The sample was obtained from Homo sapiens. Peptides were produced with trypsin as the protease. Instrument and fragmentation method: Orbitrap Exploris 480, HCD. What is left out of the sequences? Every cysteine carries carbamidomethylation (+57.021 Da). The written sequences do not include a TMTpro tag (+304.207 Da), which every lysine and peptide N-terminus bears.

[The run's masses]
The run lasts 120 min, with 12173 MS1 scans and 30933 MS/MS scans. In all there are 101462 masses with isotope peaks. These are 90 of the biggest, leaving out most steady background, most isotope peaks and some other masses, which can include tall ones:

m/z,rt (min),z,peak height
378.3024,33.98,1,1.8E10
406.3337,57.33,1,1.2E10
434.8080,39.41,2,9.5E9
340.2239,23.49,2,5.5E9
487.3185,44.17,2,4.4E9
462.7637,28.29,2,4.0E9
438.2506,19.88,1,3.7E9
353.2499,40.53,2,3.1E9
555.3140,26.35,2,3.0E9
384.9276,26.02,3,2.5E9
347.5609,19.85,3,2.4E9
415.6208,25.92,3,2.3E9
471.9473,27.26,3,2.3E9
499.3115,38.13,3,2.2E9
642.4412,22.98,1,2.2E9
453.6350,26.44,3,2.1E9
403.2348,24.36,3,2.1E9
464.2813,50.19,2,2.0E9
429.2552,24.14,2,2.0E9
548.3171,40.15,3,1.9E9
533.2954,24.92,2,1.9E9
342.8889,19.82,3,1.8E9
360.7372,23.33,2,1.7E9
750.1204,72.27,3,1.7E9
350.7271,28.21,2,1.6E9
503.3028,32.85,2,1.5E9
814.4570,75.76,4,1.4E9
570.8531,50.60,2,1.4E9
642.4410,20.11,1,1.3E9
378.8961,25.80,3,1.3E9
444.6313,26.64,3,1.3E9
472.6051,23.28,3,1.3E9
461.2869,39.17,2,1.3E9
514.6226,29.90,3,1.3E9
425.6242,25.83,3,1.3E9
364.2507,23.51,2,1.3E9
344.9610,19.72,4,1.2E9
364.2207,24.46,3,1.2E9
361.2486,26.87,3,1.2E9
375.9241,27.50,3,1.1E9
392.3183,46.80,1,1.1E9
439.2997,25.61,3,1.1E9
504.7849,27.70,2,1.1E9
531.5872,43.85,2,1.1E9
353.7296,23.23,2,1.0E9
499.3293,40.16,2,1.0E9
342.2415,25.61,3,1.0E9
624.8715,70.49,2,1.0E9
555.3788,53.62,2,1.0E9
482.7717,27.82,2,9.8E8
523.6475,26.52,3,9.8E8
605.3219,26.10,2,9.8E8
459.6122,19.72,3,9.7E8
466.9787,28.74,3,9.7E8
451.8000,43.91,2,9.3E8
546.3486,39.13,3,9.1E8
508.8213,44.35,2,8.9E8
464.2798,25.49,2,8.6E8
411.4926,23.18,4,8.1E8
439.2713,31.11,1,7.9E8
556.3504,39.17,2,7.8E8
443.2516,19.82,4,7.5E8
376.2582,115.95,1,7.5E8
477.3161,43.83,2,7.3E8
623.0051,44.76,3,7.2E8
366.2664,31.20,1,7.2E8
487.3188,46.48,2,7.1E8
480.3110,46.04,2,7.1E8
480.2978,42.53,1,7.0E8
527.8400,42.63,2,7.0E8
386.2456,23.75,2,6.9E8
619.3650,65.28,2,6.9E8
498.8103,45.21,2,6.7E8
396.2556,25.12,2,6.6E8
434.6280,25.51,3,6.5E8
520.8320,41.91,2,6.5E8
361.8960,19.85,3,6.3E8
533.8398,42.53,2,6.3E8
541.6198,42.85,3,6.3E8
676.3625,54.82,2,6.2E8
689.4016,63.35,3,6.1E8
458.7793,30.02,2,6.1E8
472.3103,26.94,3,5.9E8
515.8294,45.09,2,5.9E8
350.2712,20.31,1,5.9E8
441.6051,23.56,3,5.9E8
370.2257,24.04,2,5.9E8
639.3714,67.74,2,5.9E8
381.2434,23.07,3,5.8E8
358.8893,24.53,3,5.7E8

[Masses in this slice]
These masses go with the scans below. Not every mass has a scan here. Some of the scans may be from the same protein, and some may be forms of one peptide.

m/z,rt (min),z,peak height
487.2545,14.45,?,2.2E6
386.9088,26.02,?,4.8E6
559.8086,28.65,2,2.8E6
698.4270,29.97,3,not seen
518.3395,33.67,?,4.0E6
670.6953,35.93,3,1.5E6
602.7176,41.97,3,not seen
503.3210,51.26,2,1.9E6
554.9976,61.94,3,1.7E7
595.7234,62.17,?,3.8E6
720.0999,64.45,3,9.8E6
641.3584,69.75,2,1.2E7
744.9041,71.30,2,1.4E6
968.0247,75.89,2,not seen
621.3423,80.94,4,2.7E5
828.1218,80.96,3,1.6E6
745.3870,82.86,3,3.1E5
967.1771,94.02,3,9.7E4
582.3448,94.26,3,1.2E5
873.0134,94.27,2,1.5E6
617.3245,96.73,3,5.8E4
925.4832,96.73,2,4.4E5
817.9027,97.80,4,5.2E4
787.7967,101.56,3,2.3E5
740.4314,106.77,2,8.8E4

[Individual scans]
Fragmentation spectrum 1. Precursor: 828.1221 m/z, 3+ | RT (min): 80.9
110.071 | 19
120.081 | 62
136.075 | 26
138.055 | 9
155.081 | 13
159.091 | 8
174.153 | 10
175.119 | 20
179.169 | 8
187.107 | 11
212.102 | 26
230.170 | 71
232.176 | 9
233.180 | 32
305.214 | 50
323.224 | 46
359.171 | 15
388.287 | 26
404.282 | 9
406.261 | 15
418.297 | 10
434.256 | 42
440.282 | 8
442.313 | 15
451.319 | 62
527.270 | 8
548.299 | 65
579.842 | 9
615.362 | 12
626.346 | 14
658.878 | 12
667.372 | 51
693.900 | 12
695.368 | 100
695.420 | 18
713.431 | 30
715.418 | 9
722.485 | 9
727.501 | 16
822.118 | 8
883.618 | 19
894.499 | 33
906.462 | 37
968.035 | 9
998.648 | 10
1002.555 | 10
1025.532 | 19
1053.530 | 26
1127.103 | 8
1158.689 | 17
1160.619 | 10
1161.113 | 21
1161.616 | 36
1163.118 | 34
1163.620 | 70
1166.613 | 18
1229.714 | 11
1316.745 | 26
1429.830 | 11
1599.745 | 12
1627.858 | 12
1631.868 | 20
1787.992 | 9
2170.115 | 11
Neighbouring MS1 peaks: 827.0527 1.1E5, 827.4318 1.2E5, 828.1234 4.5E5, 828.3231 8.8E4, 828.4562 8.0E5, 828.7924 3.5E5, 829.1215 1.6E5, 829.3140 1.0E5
Best match: ENFPNFLSACDKK (secure, 99%)
Source protein: Protein S100-A7A (S100A7A, Q86SG5) (or a close relative)
Assignments: 451.319 y1, 883.618 y2, 442.313 y2²⁺, 998.648 y3, 579.842 y4²⁺, 1229.714 y5, 615.362 y5²⁺, 1316.745 y6, 658.878 y6²⁺, 1429.830 y7, 715.418 y7²⁺, 1787.992 y10, 894.499 y10²⁺, 968.035 y11²⁺, 434.256 b1, 548.299 b2, 695.368 b3, 906.462 b5, 1053.530 b6, 1166.613 b7, 1599.745 b11, 406.261 a1, 667.372 a3, 1025.532 a6, 822.118 precursor-H2O³⁺, 212.102 PN internal, 359.171 NFP internal, 120.081 imm F, 305.214 intact tag

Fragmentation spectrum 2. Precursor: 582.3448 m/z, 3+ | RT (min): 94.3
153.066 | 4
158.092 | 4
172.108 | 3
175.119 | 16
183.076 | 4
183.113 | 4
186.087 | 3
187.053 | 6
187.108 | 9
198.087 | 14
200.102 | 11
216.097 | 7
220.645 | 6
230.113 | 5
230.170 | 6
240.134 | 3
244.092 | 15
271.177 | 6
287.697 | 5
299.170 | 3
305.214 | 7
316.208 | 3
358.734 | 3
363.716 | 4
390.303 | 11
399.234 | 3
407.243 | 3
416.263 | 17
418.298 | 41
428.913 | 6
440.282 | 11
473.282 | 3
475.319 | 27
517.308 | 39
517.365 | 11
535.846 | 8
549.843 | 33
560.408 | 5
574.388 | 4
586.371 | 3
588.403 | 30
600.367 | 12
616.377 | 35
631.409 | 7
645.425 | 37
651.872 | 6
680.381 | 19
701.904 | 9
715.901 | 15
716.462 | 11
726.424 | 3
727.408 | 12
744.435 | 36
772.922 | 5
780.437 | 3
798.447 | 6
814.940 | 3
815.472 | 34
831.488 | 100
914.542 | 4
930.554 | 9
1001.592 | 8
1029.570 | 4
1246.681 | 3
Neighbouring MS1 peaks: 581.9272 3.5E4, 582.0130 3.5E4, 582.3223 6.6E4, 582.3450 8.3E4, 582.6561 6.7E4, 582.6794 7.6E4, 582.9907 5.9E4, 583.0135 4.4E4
Best match: LGLGADVAQVTGALR (secure, 99%)
Source protein: Matrix metalloproteinase-9 (MMP9, P14780)
Assignments: 175.119 y1, 416.263 y4, 517.308 y5, 616.377 y6, 744.435 y7, 815.472 y8, 914.542 y9, 1029.570 y10, 418.298 b1, 475.319 b2, 588.403 b3, 645.425 b4, 716.462 b5, 831.488 b6, 930.554 b7, 1001.592 b8, 158.092 y1-NH3, 271.177 y2-NH3, 399.234 y4-NH3, 726.424 y7-H2O, 727.408 y7-NH3, 363.716 y7-H2O²⁺, 798.447 y8-NH3, 390.303 a1, 560.408 a3, 172.108 AQ-CO internal, 200.102 AQ internal, 230.113 TGA internal, 244.092 GAD internal, 299.170 VAQ internal, 305.214 intact tag

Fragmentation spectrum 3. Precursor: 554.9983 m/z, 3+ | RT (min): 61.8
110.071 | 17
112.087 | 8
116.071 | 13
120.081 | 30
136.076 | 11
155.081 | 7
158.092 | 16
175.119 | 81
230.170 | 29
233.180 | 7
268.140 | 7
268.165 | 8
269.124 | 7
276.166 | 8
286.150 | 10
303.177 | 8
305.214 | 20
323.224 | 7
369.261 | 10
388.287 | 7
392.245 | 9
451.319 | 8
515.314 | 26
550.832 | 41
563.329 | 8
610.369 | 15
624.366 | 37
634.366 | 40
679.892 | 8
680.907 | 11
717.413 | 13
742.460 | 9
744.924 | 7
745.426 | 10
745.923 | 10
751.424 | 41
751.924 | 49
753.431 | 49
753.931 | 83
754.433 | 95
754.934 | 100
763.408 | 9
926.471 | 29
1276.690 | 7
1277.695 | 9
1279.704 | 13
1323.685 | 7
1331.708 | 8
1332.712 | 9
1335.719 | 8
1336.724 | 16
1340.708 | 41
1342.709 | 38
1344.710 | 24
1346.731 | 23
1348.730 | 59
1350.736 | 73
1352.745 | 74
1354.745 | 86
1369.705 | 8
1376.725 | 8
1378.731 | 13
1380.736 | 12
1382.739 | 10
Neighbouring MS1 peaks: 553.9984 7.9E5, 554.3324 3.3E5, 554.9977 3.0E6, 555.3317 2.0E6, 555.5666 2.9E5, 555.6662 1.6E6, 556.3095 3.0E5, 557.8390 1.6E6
Best match: KYEAFLQR (secure, 99%)
Source protein: Unconventional myosin-Ic (MYO1C, O00159)
Assignments: 175.119 y1, 303.177 y2, 563.329 y4, 634.366 y5, 763.408 y6, 926.471 y7, 369.261 b1²⁺, 515.314 b3²⁺, 550.832 b4²⁺, 624.366 b5²⁺, 680.907 b6²⁺, 158.092 y1-NH3, 286.150 y2-NH3, 112.087 imm R-NH3, 120.081 imm F, 136.076 imm Y, 305.214 intact tag

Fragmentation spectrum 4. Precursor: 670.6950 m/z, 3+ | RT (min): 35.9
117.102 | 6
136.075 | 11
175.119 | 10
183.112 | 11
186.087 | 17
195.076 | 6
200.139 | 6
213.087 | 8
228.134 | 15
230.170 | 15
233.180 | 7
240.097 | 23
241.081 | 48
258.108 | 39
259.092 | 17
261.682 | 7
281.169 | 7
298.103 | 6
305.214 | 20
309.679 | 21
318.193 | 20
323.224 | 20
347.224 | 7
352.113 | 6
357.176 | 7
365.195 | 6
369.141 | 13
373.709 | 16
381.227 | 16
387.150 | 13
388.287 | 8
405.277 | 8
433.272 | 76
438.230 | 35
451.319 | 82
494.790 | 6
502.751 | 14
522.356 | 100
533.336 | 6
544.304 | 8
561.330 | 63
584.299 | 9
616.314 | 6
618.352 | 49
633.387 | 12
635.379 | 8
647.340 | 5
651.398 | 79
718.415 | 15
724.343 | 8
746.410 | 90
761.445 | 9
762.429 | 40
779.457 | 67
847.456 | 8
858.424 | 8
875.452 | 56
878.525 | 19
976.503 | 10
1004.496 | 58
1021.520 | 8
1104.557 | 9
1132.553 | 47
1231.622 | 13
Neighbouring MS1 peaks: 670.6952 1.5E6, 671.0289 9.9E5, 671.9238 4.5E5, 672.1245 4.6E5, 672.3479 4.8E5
Best match: QQGQEEQVQEAK (secure, 99%)
Source protein: Ankyrin-1 (ANK1, P16157)
Assignments: 451.319 y1, 522.356 y2, 261.682 y2²⁺, 651.398 y3, 779.457 y4, 878.525 y5, 433.272 b1, 561.330 b2, 618.352 b3, 746.410 b4, 875.452 b5, 1004.496 b6, 1132.553 b7, 1231.622 b8, 633.387 y3-H2O, 761.445 y4-H2O, 762.429 y4-NH3, 381.227 y4-H2O²⁺, 494.790 y6-H2O²⁺, 544.304 b2-NH3, 858.424 b5-NH3, 405.277 a1, 533.336 a2, 718.415 a4, 847.456 a5, 976.503 a6, 1104.557 a7, 186.087 QG internal, 200.139 QV-CO internal, 228.134 QV internal, 240.097 QE-H2O internal, 241.081 EE-H2O internal, 258.108 QE internal, 259.092 EE internal, 357.176 EQV internal, 369.141 QEE-H2O internal, 387.150 QEE internal, 305.214 intact tag

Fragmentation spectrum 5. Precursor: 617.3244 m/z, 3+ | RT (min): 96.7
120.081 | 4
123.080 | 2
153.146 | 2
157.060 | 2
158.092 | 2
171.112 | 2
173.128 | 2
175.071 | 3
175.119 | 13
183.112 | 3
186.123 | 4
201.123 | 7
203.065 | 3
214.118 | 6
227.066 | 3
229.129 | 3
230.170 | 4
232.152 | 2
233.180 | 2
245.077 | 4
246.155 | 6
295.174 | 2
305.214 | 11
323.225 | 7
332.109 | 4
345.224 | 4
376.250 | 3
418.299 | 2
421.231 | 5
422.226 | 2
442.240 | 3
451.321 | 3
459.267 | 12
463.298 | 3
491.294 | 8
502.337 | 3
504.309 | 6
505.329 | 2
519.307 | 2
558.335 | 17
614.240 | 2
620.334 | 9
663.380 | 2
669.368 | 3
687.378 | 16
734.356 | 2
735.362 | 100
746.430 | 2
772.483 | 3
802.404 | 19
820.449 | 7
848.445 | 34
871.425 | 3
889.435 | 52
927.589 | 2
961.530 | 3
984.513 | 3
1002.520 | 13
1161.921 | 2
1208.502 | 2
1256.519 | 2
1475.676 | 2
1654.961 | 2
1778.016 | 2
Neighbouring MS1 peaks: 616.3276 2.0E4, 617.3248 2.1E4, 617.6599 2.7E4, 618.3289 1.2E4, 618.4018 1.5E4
Best match: WEDILSDEVNVAR (secure, 99%)
Source protein: Cartilage acidic protein 1 (CRTAC1, Q9NQ79)
Assignments: 175.119 y1, 246.155 y2, 345.224 y3, 459.267 y4, 558.335 y5, 687.378 y6, 802.404 y7, 889.435 y8, 1002.520 y9, 491.294 b1, 620.334 b2, 735.362 b3, 848.445 b4, 961.530 b5, 158.092 y1-NH3, 229.129 y2-NH3, 442.240 y4-NH3, 669.368 y6-H2O, 871.425 y8-H2O, 984.513 y9-H2O, 463.298 a1, 820.449 a4, 171.112 VA internal, 173.128 LS-CO internal, 175.071 SD-CO internal, 183.112 LS-H2O internal, 186.123 VN-CO internal, 201.123 LS internal, 203.065 SD internal, 214.118 VN internal, 227.066 ED-H2O internal, 245.077 ED internal, 332.109 SDE internal, 305.214 intact tag

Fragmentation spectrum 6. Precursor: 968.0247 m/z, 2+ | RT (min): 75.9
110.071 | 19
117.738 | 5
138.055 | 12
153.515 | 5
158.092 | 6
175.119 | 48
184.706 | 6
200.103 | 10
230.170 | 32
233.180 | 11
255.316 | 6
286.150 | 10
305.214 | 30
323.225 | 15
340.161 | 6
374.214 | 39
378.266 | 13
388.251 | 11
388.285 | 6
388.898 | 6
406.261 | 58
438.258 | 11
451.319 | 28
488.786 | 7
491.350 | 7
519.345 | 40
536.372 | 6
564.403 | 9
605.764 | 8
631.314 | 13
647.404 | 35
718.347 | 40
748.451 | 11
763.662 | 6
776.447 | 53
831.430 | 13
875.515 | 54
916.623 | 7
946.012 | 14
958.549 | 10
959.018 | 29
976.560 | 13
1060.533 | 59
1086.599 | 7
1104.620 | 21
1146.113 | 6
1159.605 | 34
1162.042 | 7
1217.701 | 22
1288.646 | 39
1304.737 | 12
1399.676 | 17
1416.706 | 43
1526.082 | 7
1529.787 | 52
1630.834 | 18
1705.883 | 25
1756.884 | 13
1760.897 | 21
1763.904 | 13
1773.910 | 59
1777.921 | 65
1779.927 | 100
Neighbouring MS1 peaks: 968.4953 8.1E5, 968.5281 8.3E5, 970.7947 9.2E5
Best match: TLQEVTQLSQEAQR (secure, 99%)
Source protein: Trifunctional enzyme subunit alpha, mitochondrial (HADHA, P40939)
Assignments: 175.119 y1, 374.214 y3, 631.314 y5, 718.347 y6, 831.430 y7, 1060.533 y9, 1159.605 y10, 1288.646 y11, 1416.706 y12, 1529.787 y13, 406.261 b1, 519.345 b2, 647.404 b3, 776.447 b4, 875.515 b5, 976.560 b6, 1104.620 b7, 1217.701 b8, 1304.737 b9, 158.092 y1-NH3, 286.150 y2-NH3, 1399.676 y12-NH3, 958.549 b6-H2O, 1086.599 b7-H2O, 378.266 a1, 491.350 a2, 748.451 a4, 959.018 precursor-H2O²⁺, 200.103 AQ internal, 305.214 intact tag

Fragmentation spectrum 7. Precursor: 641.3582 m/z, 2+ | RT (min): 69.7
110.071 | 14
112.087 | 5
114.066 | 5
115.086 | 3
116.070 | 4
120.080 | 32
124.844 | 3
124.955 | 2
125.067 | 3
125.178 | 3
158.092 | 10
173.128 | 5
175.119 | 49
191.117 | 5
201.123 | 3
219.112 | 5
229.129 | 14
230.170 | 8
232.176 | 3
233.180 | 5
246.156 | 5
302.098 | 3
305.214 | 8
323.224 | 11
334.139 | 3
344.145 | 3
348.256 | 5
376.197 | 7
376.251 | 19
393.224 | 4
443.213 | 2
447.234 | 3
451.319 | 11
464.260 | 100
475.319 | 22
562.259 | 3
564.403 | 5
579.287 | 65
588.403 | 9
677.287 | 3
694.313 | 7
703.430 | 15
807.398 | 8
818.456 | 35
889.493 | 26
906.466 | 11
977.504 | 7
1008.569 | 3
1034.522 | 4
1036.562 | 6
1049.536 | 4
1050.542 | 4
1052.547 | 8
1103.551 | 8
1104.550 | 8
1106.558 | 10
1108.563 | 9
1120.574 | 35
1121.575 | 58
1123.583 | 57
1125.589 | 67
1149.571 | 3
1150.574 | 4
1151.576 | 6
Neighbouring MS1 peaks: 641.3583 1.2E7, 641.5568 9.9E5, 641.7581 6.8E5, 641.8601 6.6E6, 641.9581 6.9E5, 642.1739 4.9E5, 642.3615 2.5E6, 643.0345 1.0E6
Best match: AVIDDAFAR (secure, 99%)
Source protein: Matrix metalloproteinase-9 (MMP9, P14780)
Assignments: 175.119 y1, 246.156 y2, 393.224 y3, 464.260 y4, 579.287 y5, 694.313 y6, 807.398 y7, 906.466 y8, 376.251 b1, 475.319 b2, 588.403 b3, 703.430 b4, 818.456 b5, 889.493 b6, 1036.562 b7, 158.092 y1-NH3, 229.129 y2-NH3, 376.197 y3-NH3, 447.234 y4-NH3, 562.259 y5-NH3, 677.287 y6-NH3, 348.256 a1, 1008.569 a7, 191.117 AF-CO internal, 219.112 AF internal, 302.098 DDA internal, 334.139 DAF internal, 344.145 IDD internal, 443.213 VIDD internal, 112.087 imm R-NH3, 120.080 imm F, 305.214 intact tag

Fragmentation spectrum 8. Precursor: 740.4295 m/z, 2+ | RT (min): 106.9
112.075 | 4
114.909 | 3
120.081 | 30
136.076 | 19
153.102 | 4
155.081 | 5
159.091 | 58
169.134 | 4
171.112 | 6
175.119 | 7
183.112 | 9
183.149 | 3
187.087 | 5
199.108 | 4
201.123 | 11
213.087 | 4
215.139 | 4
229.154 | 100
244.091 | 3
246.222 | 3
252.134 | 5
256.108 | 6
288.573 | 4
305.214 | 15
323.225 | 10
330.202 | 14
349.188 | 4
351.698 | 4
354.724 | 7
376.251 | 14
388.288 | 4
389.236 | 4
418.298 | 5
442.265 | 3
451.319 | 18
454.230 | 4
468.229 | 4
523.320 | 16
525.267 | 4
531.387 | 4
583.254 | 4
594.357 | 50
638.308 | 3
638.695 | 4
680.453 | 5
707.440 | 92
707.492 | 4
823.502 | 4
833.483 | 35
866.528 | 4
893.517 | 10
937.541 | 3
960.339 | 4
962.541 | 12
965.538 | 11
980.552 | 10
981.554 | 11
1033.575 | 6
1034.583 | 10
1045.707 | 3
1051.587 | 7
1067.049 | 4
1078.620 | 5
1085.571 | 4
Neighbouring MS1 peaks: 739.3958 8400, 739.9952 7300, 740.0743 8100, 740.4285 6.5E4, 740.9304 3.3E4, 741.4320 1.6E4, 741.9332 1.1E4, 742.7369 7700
Best match: AFALWSAVTPL (secure, 99%)
Source protein: Matrix metalloproteinase-9 (MMP9, P14780)
Assignments: 229.154 y2, 330.202 y3, 376.251 b1, 523.320 b2, 594.357 b3, 707.440 b4, 893.517 b5, 980.552 b6, 1051.587 b7, 962.541 b6-H2O, 1033.575 b7-H2O, 171.112 AV internal, 183.112 VT-H2O internal, 199.108 TP internal, 201.123 VT internal, 120.081 imm F, 159.091 imm W, 305.214 intact tag, 981.554 b6 13C

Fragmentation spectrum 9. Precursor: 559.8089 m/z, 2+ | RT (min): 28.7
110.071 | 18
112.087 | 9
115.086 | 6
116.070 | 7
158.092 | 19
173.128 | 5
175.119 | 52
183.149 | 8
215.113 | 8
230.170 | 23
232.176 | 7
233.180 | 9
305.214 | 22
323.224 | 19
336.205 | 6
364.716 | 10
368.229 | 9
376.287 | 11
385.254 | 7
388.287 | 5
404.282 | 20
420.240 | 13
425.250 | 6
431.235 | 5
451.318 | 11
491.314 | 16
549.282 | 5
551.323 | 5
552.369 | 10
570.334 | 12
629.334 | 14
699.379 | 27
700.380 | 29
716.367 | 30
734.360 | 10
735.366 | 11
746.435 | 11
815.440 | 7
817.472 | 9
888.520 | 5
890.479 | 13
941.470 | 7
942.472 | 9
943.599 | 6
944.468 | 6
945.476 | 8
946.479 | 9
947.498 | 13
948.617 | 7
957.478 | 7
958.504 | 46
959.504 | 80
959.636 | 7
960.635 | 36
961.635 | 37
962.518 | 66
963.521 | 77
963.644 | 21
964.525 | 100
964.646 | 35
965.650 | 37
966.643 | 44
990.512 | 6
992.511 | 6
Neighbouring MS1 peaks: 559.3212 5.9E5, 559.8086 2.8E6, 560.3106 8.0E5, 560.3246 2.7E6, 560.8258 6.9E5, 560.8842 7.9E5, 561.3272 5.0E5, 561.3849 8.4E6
Best match: DEQGPIR (favoured, 80%)
Source protein: N-terminal kinase-like protein (SCYL1, Q96KG9), if the peptide is right
Assignments: 175.119 y1, 385.254 y3, 570.334 y5, 699.379 y6, 420.240 b1, 549.282 b2, 734.360 b4, 158.092 y1-NH3, 368.229 y3-NH3, 425.250 y4-NH3, 112.087 imm R-NH3, 305.214 intact tag

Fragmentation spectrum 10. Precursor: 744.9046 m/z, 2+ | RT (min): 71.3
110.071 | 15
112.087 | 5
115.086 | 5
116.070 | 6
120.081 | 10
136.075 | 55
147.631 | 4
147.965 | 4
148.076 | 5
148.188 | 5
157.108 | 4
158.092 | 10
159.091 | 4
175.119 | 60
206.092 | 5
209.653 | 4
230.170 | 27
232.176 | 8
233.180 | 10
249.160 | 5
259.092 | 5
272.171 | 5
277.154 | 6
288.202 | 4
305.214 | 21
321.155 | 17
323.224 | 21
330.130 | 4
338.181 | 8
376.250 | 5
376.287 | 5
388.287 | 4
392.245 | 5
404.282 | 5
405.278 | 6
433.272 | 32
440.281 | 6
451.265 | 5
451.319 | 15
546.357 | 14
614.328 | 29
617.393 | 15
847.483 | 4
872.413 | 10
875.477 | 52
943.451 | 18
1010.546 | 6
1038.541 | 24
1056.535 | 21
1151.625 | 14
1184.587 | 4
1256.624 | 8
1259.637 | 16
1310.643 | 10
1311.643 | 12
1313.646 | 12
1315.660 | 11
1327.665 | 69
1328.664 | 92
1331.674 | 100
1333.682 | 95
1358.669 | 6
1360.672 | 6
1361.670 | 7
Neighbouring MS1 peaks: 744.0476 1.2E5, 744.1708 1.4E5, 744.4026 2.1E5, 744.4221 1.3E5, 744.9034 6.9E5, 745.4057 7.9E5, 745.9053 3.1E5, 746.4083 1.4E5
Best match: QLAEEYLYR (secure, 99%)
Source protein: Matrix metalloproteinase-9 (MMP9, P14780)
Assignments: 175.119 y1, 338.181 y2, 451.265 y3, 614.328 y4, 872.413 y6, 943.451 y7, 1056.535 y8, 433.272 b1, 546.357 b2, 617.393 b3, 875.477 b5, 1038.541 b6, 1151.625 b7, 157.108 y1-H2O, 158.092 y1-NH3, 321.155 y2-NH3, 405.278 a1, 847.483 a5, 1010.546 a6, 330.130 AEE internal, 112.087 imm R-NH3, 136.075 imm Y, 305.214 intact tag

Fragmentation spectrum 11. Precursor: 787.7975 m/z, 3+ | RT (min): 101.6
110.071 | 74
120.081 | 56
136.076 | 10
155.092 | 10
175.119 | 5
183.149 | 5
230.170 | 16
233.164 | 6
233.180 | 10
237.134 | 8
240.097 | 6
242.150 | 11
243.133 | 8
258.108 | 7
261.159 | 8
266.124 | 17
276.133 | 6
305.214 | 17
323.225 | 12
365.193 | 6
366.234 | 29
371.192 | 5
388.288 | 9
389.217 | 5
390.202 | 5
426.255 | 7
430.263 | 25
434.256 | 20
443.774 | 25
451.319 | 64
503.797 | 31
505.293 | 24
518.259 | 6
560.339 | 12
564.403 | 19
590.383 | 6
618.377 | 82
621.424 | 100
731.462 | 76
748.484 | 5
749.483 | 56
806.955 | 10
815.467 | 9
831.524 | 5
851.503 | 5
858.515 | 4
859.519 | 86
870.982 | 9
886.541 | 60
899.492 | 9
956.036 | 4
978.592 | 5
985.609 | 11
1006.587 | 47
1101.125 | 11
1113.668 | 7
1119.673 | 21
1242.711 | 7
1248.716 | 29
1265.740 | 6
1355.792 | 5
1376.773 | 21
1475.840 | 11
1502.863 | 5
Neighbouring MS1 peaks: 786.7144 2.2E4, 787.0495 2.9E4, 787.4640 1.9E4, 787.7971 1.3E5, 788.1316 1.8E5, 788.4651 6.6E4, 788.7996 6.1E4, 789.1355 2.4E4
Best match: EALIQFLEQVHQGIK (secure, 99%)
Source protein: Carboxypeptidase N catalytic chain (CPN1, P15169)
Assignments: 451.319 y1, 564.403 y2, 621.424 y3, 749.483 y4, 886.541 y5, 443.774 y5²⁺, 985.609 y6, 1113.668 y7, 1242.711 y8, 1355.792 y9, 1502.863 y10, 434.256 b1, 505.293 b2, 618.377 b3, 731.462 b4, 859.519 b5, 1006.587 b6, 1119.673 b7, 1248.716 b8, 1376.773 b9, 1475.840 b10, 806.955 b11²⁺, 870.982 b12²⁺, 899.492 b13²⁺, 956.036 b14²⁺, 590.383 a3, 831.524 a5, 978.592 a6, 233.164 FL-CO internal, 237.134 VH internal, 240.097 EQ-H2O internal, 242.150 IQ internal, 243.133 LE internal, 258.108 EQ internal, 261.159 FL internal, 266.124 HQ internal, 276.133 QF internal, 365.193 QVH internal, 371.192 LEQ internal, 389.217 IQF internal, 390.202 FLE internal, 518.259 QFLE internal, 110.071 imm H, 120.081 imm F, 305.214 intact tag

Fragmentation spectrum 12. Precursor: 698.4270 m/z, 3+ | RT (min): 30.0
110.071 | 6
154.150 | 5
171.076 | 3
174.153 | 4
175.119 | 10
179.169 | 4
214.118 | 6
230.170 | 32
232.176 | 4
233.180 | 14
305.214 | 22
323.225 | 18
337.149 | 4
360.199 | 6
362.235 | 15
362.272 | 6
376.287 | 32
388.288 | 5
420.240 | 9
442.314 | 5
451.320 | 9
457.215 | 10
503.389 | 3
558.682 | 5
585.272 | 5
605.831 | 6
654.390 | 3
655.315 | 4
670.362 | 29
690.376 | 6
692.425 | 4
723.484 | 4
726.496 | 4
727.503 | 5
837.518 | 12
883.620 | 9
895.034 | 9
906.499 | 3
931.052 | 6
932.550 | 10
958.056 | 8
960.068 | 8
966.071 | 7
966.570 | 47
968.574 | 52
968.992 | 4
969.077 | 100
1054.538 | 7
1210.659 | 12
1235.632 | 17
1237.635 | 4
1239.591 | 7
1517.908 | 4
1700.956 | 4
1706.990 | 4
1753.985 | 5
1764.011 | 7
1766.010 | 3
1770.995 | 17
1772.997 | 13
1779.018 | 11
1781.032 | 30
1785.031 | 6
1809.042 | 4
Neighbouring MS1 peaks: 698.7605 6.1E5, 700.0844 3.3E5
Best match: DKNEDKK (outside chance, 35%)
Source protein: Protein S100-A7A (S100A7A, Q86SG5) (or a close relative), if the peptide is right
Assignments: 451.320 y1, 883.620 y2, 442.314 y2²⁺, 837.518 y6²⁺, 558.682 y6³⁺, 420.240 b1, 1210.659 b5, 605.831 b5²⁺, 692.425 precursor-H2O³⁺, 305.214 intact tag

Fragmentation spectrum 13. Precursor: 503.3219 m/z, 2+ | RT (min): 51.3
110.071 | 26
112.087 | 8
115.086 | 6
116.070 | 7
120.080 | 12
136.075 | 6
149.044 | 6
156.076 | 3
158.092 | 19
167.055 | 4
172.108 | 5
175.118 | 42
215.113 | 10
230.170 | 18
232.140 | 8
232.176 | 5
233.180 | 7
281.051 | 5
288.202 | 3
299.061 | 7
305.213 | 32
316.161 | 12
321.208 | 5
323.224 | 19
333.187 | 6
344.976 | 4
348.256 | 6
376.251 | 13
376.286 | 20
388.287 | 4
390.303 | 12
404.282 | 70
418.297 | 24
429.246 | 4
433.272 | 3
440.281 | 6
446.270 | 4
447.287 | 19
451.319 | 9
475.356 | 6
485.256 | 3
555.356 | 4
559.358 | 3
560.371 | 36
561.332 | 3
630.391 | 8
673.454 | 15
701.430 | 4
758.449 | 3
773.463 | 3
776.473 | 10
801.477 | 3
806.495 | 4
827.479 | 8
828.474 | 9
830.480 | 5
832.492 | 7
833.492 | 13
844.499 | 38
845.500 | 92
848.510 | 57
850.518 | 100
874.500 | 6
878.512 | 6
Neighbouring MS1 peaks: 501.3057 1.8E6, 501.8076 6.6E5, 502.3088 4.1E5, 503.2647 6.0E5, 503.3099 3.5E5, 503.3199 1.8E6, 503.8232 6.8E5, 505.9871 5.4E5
Best match: AALLTGR (secure, 99%)
Source protein: Arylsulfatase A (ARSA, P15289) (or a close relative)
Assignments: 175.118 y1, 232.140 y2, 333.187 y3, 446.270 y4, 559.358 y5, 630.391 y6, 376.251 b1, 447.287 b2, 560.371 b3, 673.454 b4, 158.092 y1-NH3, 215.113 y2-NH3, 316.161 y3-NH3, 429.246 y4-NH3, 348.256 a1, 112.087 imm R-NH3, 305.213 intact tag

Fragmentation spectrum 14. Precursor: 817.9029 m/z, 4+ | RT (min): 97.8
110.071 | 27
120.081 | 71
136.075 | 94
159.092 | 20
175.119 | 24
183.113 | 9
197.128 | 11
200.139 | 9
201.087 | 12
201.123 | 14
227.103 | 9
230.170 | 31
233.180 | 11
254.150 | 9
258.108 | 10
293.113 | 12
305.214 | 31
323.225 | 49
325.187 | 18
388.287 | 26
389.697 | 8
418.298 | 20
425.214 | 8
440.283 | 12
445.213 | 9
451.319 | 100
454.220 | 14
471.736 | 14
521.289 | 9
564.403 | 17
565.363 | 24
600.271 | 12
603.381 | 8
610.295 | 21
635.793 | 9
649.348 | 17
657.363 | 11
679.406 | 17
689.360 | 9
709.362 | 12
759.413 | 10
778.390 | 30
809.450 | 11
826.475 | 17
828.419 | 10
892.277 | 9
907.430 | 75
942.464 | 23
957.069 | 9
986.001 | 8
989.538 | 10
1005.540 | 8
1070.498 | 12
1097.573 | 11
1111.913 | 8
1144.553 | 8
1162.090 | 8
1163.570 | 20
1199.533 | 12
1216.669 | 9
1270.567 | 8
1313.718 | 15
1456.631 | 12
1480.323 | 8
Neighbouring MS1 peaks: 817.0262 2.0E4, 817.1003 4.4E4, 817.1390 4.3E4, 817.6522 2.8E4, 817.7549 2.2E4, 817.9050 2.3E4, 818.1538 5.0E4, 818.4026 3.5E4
Best match: SEQEEYEAEGIAWEPVQYFNNK (secure, 99%)
Source protein: Unconventional myosin-Ic (MYO1C, O00159)
Assignments: 451.319 y1, 565.363 y2, 679.406 y3, 826.475 y4, 989.538 y5, 1216.669 y7, 1313.718 y8, 657.363 y8²⁺, 521.289 b2, 649.348 b3, 778.390 b4, 907.430 b5, 1070.498 b6, 1199.533 b7, 1270.567 b8, 1456.631 b10, 809.450 y4-NH3, 197.128 PV internal, 201.087 EA internal, 227.103 EP internal, 258.108 EQ internal, 293.113 EY internal, 325.187 PVQ internal, 120.081 imm F, 136.075 imm Y, 159.092 imm W, 305.214 intact tag

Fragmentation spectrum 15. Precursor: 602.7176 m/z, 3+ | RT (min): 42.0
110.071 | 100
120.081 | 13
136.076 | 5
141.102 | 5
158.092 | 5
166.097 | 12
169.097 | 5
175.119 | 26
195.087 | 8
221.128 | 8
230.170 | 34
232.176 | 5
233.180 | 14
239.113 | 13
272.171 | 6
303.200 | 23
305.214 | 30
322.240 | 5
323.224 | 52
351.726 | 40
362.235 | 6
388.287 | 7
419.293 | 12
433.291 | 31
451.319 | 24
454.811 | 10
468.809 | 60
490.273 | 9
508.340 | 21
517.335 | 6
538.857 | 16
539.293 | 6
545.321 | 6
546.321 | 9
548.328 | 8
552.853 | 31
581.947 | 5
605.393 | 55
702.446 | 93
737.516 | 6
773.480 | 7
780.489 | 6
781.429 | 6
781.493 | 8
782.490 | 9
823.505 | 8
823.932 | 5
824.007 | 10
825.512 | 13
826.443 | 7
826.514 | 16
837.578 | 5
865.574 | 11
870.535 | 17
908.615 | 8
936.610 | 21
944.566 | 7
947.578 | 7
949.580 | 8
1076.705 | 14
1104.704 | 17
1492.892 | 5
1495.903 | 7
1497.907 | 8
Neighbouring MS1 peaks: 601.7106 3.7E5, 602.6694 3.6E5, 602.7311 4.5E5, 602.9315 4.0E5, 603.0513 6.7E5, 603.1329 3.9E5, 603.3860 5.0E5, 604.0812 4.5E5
Best match: KGAAPAPPGK (secure, 99%)
Source protein: Treacle protein (TCOF1, Q13428)
Assignments: 451.319 y1, 508.340 y2, 605.393 y3, 303.200 y3²⁺, 702.446 y4, 351.726 y4²⁺, 773.480 y5, 870.535 y6, 737.516 b1, 865.574 b3, 433.291 b3²⁺, 936.610 b4, 468.809 b4²⁺, 517.335 b5²⁺, 1104.704 b6, 552.853 b6²⁺, 837.578 a3, 908.615 a4, 1076.705 a6, 141.102 AP-CO internal, 169.097 AP internal, 305.214 intact tag

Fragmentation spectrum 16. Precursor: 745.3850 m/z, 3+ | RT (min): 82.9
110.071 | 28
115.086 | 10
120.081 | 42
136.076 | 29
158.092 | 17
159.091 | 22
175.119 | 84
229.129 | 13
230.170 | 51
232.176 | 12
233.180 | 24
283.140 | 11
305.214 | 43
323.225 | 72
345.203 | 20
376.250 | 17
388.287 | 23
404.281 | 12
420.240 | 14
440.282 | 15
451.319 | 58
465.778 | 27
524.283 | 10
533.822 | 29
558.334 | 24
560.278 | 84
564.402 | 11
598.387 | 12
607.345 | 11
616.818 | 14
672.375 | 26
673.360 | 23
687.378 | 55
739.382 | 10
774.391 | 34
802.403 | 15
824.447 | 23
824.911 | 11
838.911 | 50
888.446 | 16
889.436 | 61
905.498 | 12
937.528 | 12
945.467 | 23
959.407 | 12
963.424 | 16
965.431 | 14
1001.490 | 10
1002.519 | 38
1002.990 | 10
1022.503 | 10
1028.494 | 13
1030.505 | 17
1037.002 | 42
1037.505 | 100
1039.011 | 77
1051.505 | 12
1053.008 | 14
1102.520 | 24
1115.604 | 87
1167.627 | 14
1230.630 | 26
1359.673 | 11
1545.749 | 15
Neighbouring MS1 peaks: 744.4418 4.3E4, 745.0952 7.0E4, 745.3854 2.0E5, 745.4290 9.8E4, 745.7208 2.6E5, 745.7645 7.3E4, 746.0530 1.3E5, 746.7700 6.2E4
Against scan 5, this peptide measures about 384.18 Da heavier. The peaks in common include that scan's y1, y5, y6, y7, y8 and y9.
Best match: NNRWEDILSDEVNVAR (secure, 99%)
Source protein: Cartilage acidic protein 1 (CRTAC1, Q9NQ79)
Assignments: 175.119 y1, 558.334 y5, 687.378 y6, 802.403 y7, 889.436 y8, 1002.519 y9, 1115.604 y10, 1230.630 y11, 1359.673 y12, 1545.749 y13, 345.203 b3²⁺, 560.278 b6²⁺, 616.818 b7²⁺, 673.360 b8²⁺, 774.391 b10²⁺, 838.911 b11²⁺, 888.446 b12²⁺, 945.467 b13²⁺, 158.092 y1-NH3, 229.129 y2-NH3, 672.375 b3-NH3, 1102.520 b6-NH3, 739.382 precursor-H2O³⁺, 159.091 imm W, 305.214 intact tag

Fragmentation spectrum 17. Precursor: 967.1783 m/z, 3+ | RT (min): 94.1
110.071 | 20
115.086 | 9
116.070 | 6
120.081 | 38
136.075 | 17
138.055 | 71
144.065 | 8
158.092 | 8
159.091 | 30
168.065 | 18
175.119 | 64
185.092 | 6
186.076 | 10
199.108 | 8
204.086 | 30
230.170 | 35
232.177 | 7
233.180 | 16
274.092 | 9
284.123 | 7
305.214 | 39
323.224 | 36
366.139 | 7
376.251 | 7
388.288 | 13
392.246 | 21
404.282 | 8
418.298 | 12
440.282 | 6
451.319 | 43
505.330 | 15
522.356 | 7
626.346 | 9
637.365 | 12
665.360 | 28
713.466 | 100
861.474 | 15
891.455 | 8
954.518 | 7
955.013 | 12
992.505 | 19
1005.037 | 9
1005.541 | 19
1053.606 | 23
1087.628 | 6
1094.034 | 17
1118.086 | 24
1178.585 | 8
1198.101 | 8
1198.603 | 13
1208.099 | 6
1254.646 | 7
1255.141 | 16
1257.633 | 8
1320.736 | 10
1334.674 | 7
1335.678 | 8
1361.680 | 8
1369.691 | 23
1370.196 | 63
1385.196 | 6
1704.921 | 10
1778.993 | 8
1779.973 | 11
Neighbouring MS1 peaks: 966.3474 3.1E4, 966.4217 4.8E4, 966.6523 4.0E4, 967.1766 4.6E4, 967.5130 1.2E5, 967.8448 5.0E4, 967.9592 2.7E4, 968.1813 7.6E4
Best match: SLCPETWPTWAGRPQDGVAVLVR (probable, 90%)
Source protein: Unconventional myosin-Ic (MYO1C, O00159)
Assignments: 175.119 y1, 713.466 y7, 1053.606 y10, 861.474 y16²⁺, 954.518 y17²⁺, 1005.037 y18²⁺, 1118.086 y20²⁺, 1198.101 y21²⁺, 1254.646 y22²⁺, 392.246 b1, 505.330 b2, 665.360 b3, 891.455 b5, 992.505 b6, 1178.585 b7, 1094.034 b16²⁺, 158.092 y1-NH3, 1320.736 y13-NH3, 1704.921 y16-NH3, 1257.633 b8-H2O, 637.365 a3, 199.108 PT internal, 159.091 imm W, 305.214 intact tag, 955.013 y17²⁺ 13C, 1005.541 y18²⁺ 13C, 1198.603 y21²⁺ 13C, 1255.141 y22²⁺ 13C

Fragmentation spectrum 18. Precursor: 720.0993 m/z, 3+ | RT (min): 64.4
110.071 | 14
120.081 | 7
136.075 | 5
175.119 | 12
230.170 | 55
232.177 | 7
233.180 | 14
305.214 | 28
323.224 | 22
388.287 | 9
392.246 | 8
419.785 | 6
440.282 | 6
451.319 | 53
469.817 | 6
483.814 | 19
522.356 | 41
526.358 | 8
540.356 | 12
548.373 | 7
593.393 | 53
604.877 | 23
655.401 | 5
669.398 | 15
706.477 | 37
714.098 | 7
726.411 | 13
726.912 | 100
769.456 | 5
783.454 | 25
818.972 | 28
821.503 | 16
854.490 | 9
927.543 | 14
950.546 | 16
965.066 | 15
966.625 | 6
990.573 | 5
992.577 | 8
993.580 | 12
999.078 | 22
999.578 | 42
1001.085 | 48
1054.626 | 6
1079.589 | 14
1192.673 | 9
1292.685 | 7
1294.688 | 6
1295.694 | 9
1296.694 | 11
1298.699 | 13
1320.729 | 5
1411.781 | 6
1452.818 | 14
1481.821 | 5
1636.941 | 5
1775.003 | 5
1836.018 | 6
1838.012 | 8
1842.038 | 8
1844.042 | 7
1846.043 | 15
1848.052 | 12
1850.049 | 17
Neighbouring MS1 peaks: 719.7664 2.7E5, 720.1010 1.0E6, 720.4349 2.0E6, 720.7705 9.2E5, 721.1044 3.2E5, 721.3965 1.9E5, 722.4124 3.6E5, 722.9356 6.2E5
Best match: not identified

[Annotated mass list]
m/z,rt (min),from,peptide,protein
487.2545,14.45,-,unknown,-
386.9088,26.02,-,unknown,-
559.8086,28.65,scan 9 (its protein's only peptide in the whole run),DEQGPIR (uncertain),"SCYL1, if the peptide is right (rests on one peptide)"
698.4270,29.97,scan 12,DKNEDKK (only a guess),"S100A7A (or a close relative), if the peptide is right"
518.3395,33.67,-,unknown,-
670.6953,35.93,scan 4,QQGQEEQVQEAK,ANK1
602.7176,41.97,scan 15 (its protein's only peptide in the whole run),KGAAPAPPGK,TCOF1 (rests on one peptide)
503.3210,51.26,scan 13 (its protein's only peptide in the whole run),AALLTGR,ARSA (or a close relative) (rests on one peptide)
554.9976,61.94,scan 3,KYEAFLQR,MYO1C
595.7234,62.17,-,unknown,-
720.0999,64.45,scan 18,unknown,-
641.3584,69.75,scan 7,AVIDDAFAR,MMP9
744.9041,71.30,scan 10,QLAEEYLYR,MMP9
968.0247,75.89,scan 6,TLQEVTQLSQEAQR,HADHA
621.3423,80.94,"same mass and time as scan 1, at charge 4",ENFPNFLSACDKK,S100A7A (or a close relative)
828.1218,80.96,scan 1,ENFPNFLSACDKK,S100A7A (or a close relative)
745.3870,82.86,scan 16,NNRWEDILSDEVNVAR,CRTAC1
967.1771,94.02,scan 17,SLCPETWPTWAGRPQDGVAVLVR,MYO1C
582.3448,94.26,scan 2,LGLGADVAQVTGALR,MMP9
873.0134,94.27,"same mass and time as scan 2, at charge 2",LGLGADVAQVTGALR,MMP9
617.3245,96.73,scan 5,WEDILSDEVNVAR,CRTAC1
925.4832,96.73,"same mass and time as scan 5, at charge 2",WEDILSDEVNVAR,CRTAC1
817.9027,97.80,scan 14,SEQEEYEAEGIAWEPVQYFNNK,MYO1C
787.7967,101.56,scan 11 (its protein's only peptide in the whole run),EALIQFLEQVHQGIK,CPN1 (rests on one peptide)
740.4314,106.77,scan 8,AFALWSAVTPL,MMP9

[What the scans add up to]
- Scans 2, 7, 8 and 10: 4 peptides of Matrix metalloproteinase-9 (MMP9, P14780). These scans cover residues 43-51, 135-154 and 604-618 of its 707 residues.
- Scans 3, 14 and 17: 3 peptides of Unconventional myosin-Ic (MYO1C, O00159). These scans cover residues 456-477, 667-674 and 677-699 of its 1063 residues.
- Scans 5 and 16: 2 peptides of Cartilage acidic protein 1 (CRTAC1, Q9NQ79). These scans cover residues 154-169 of its 661 residues.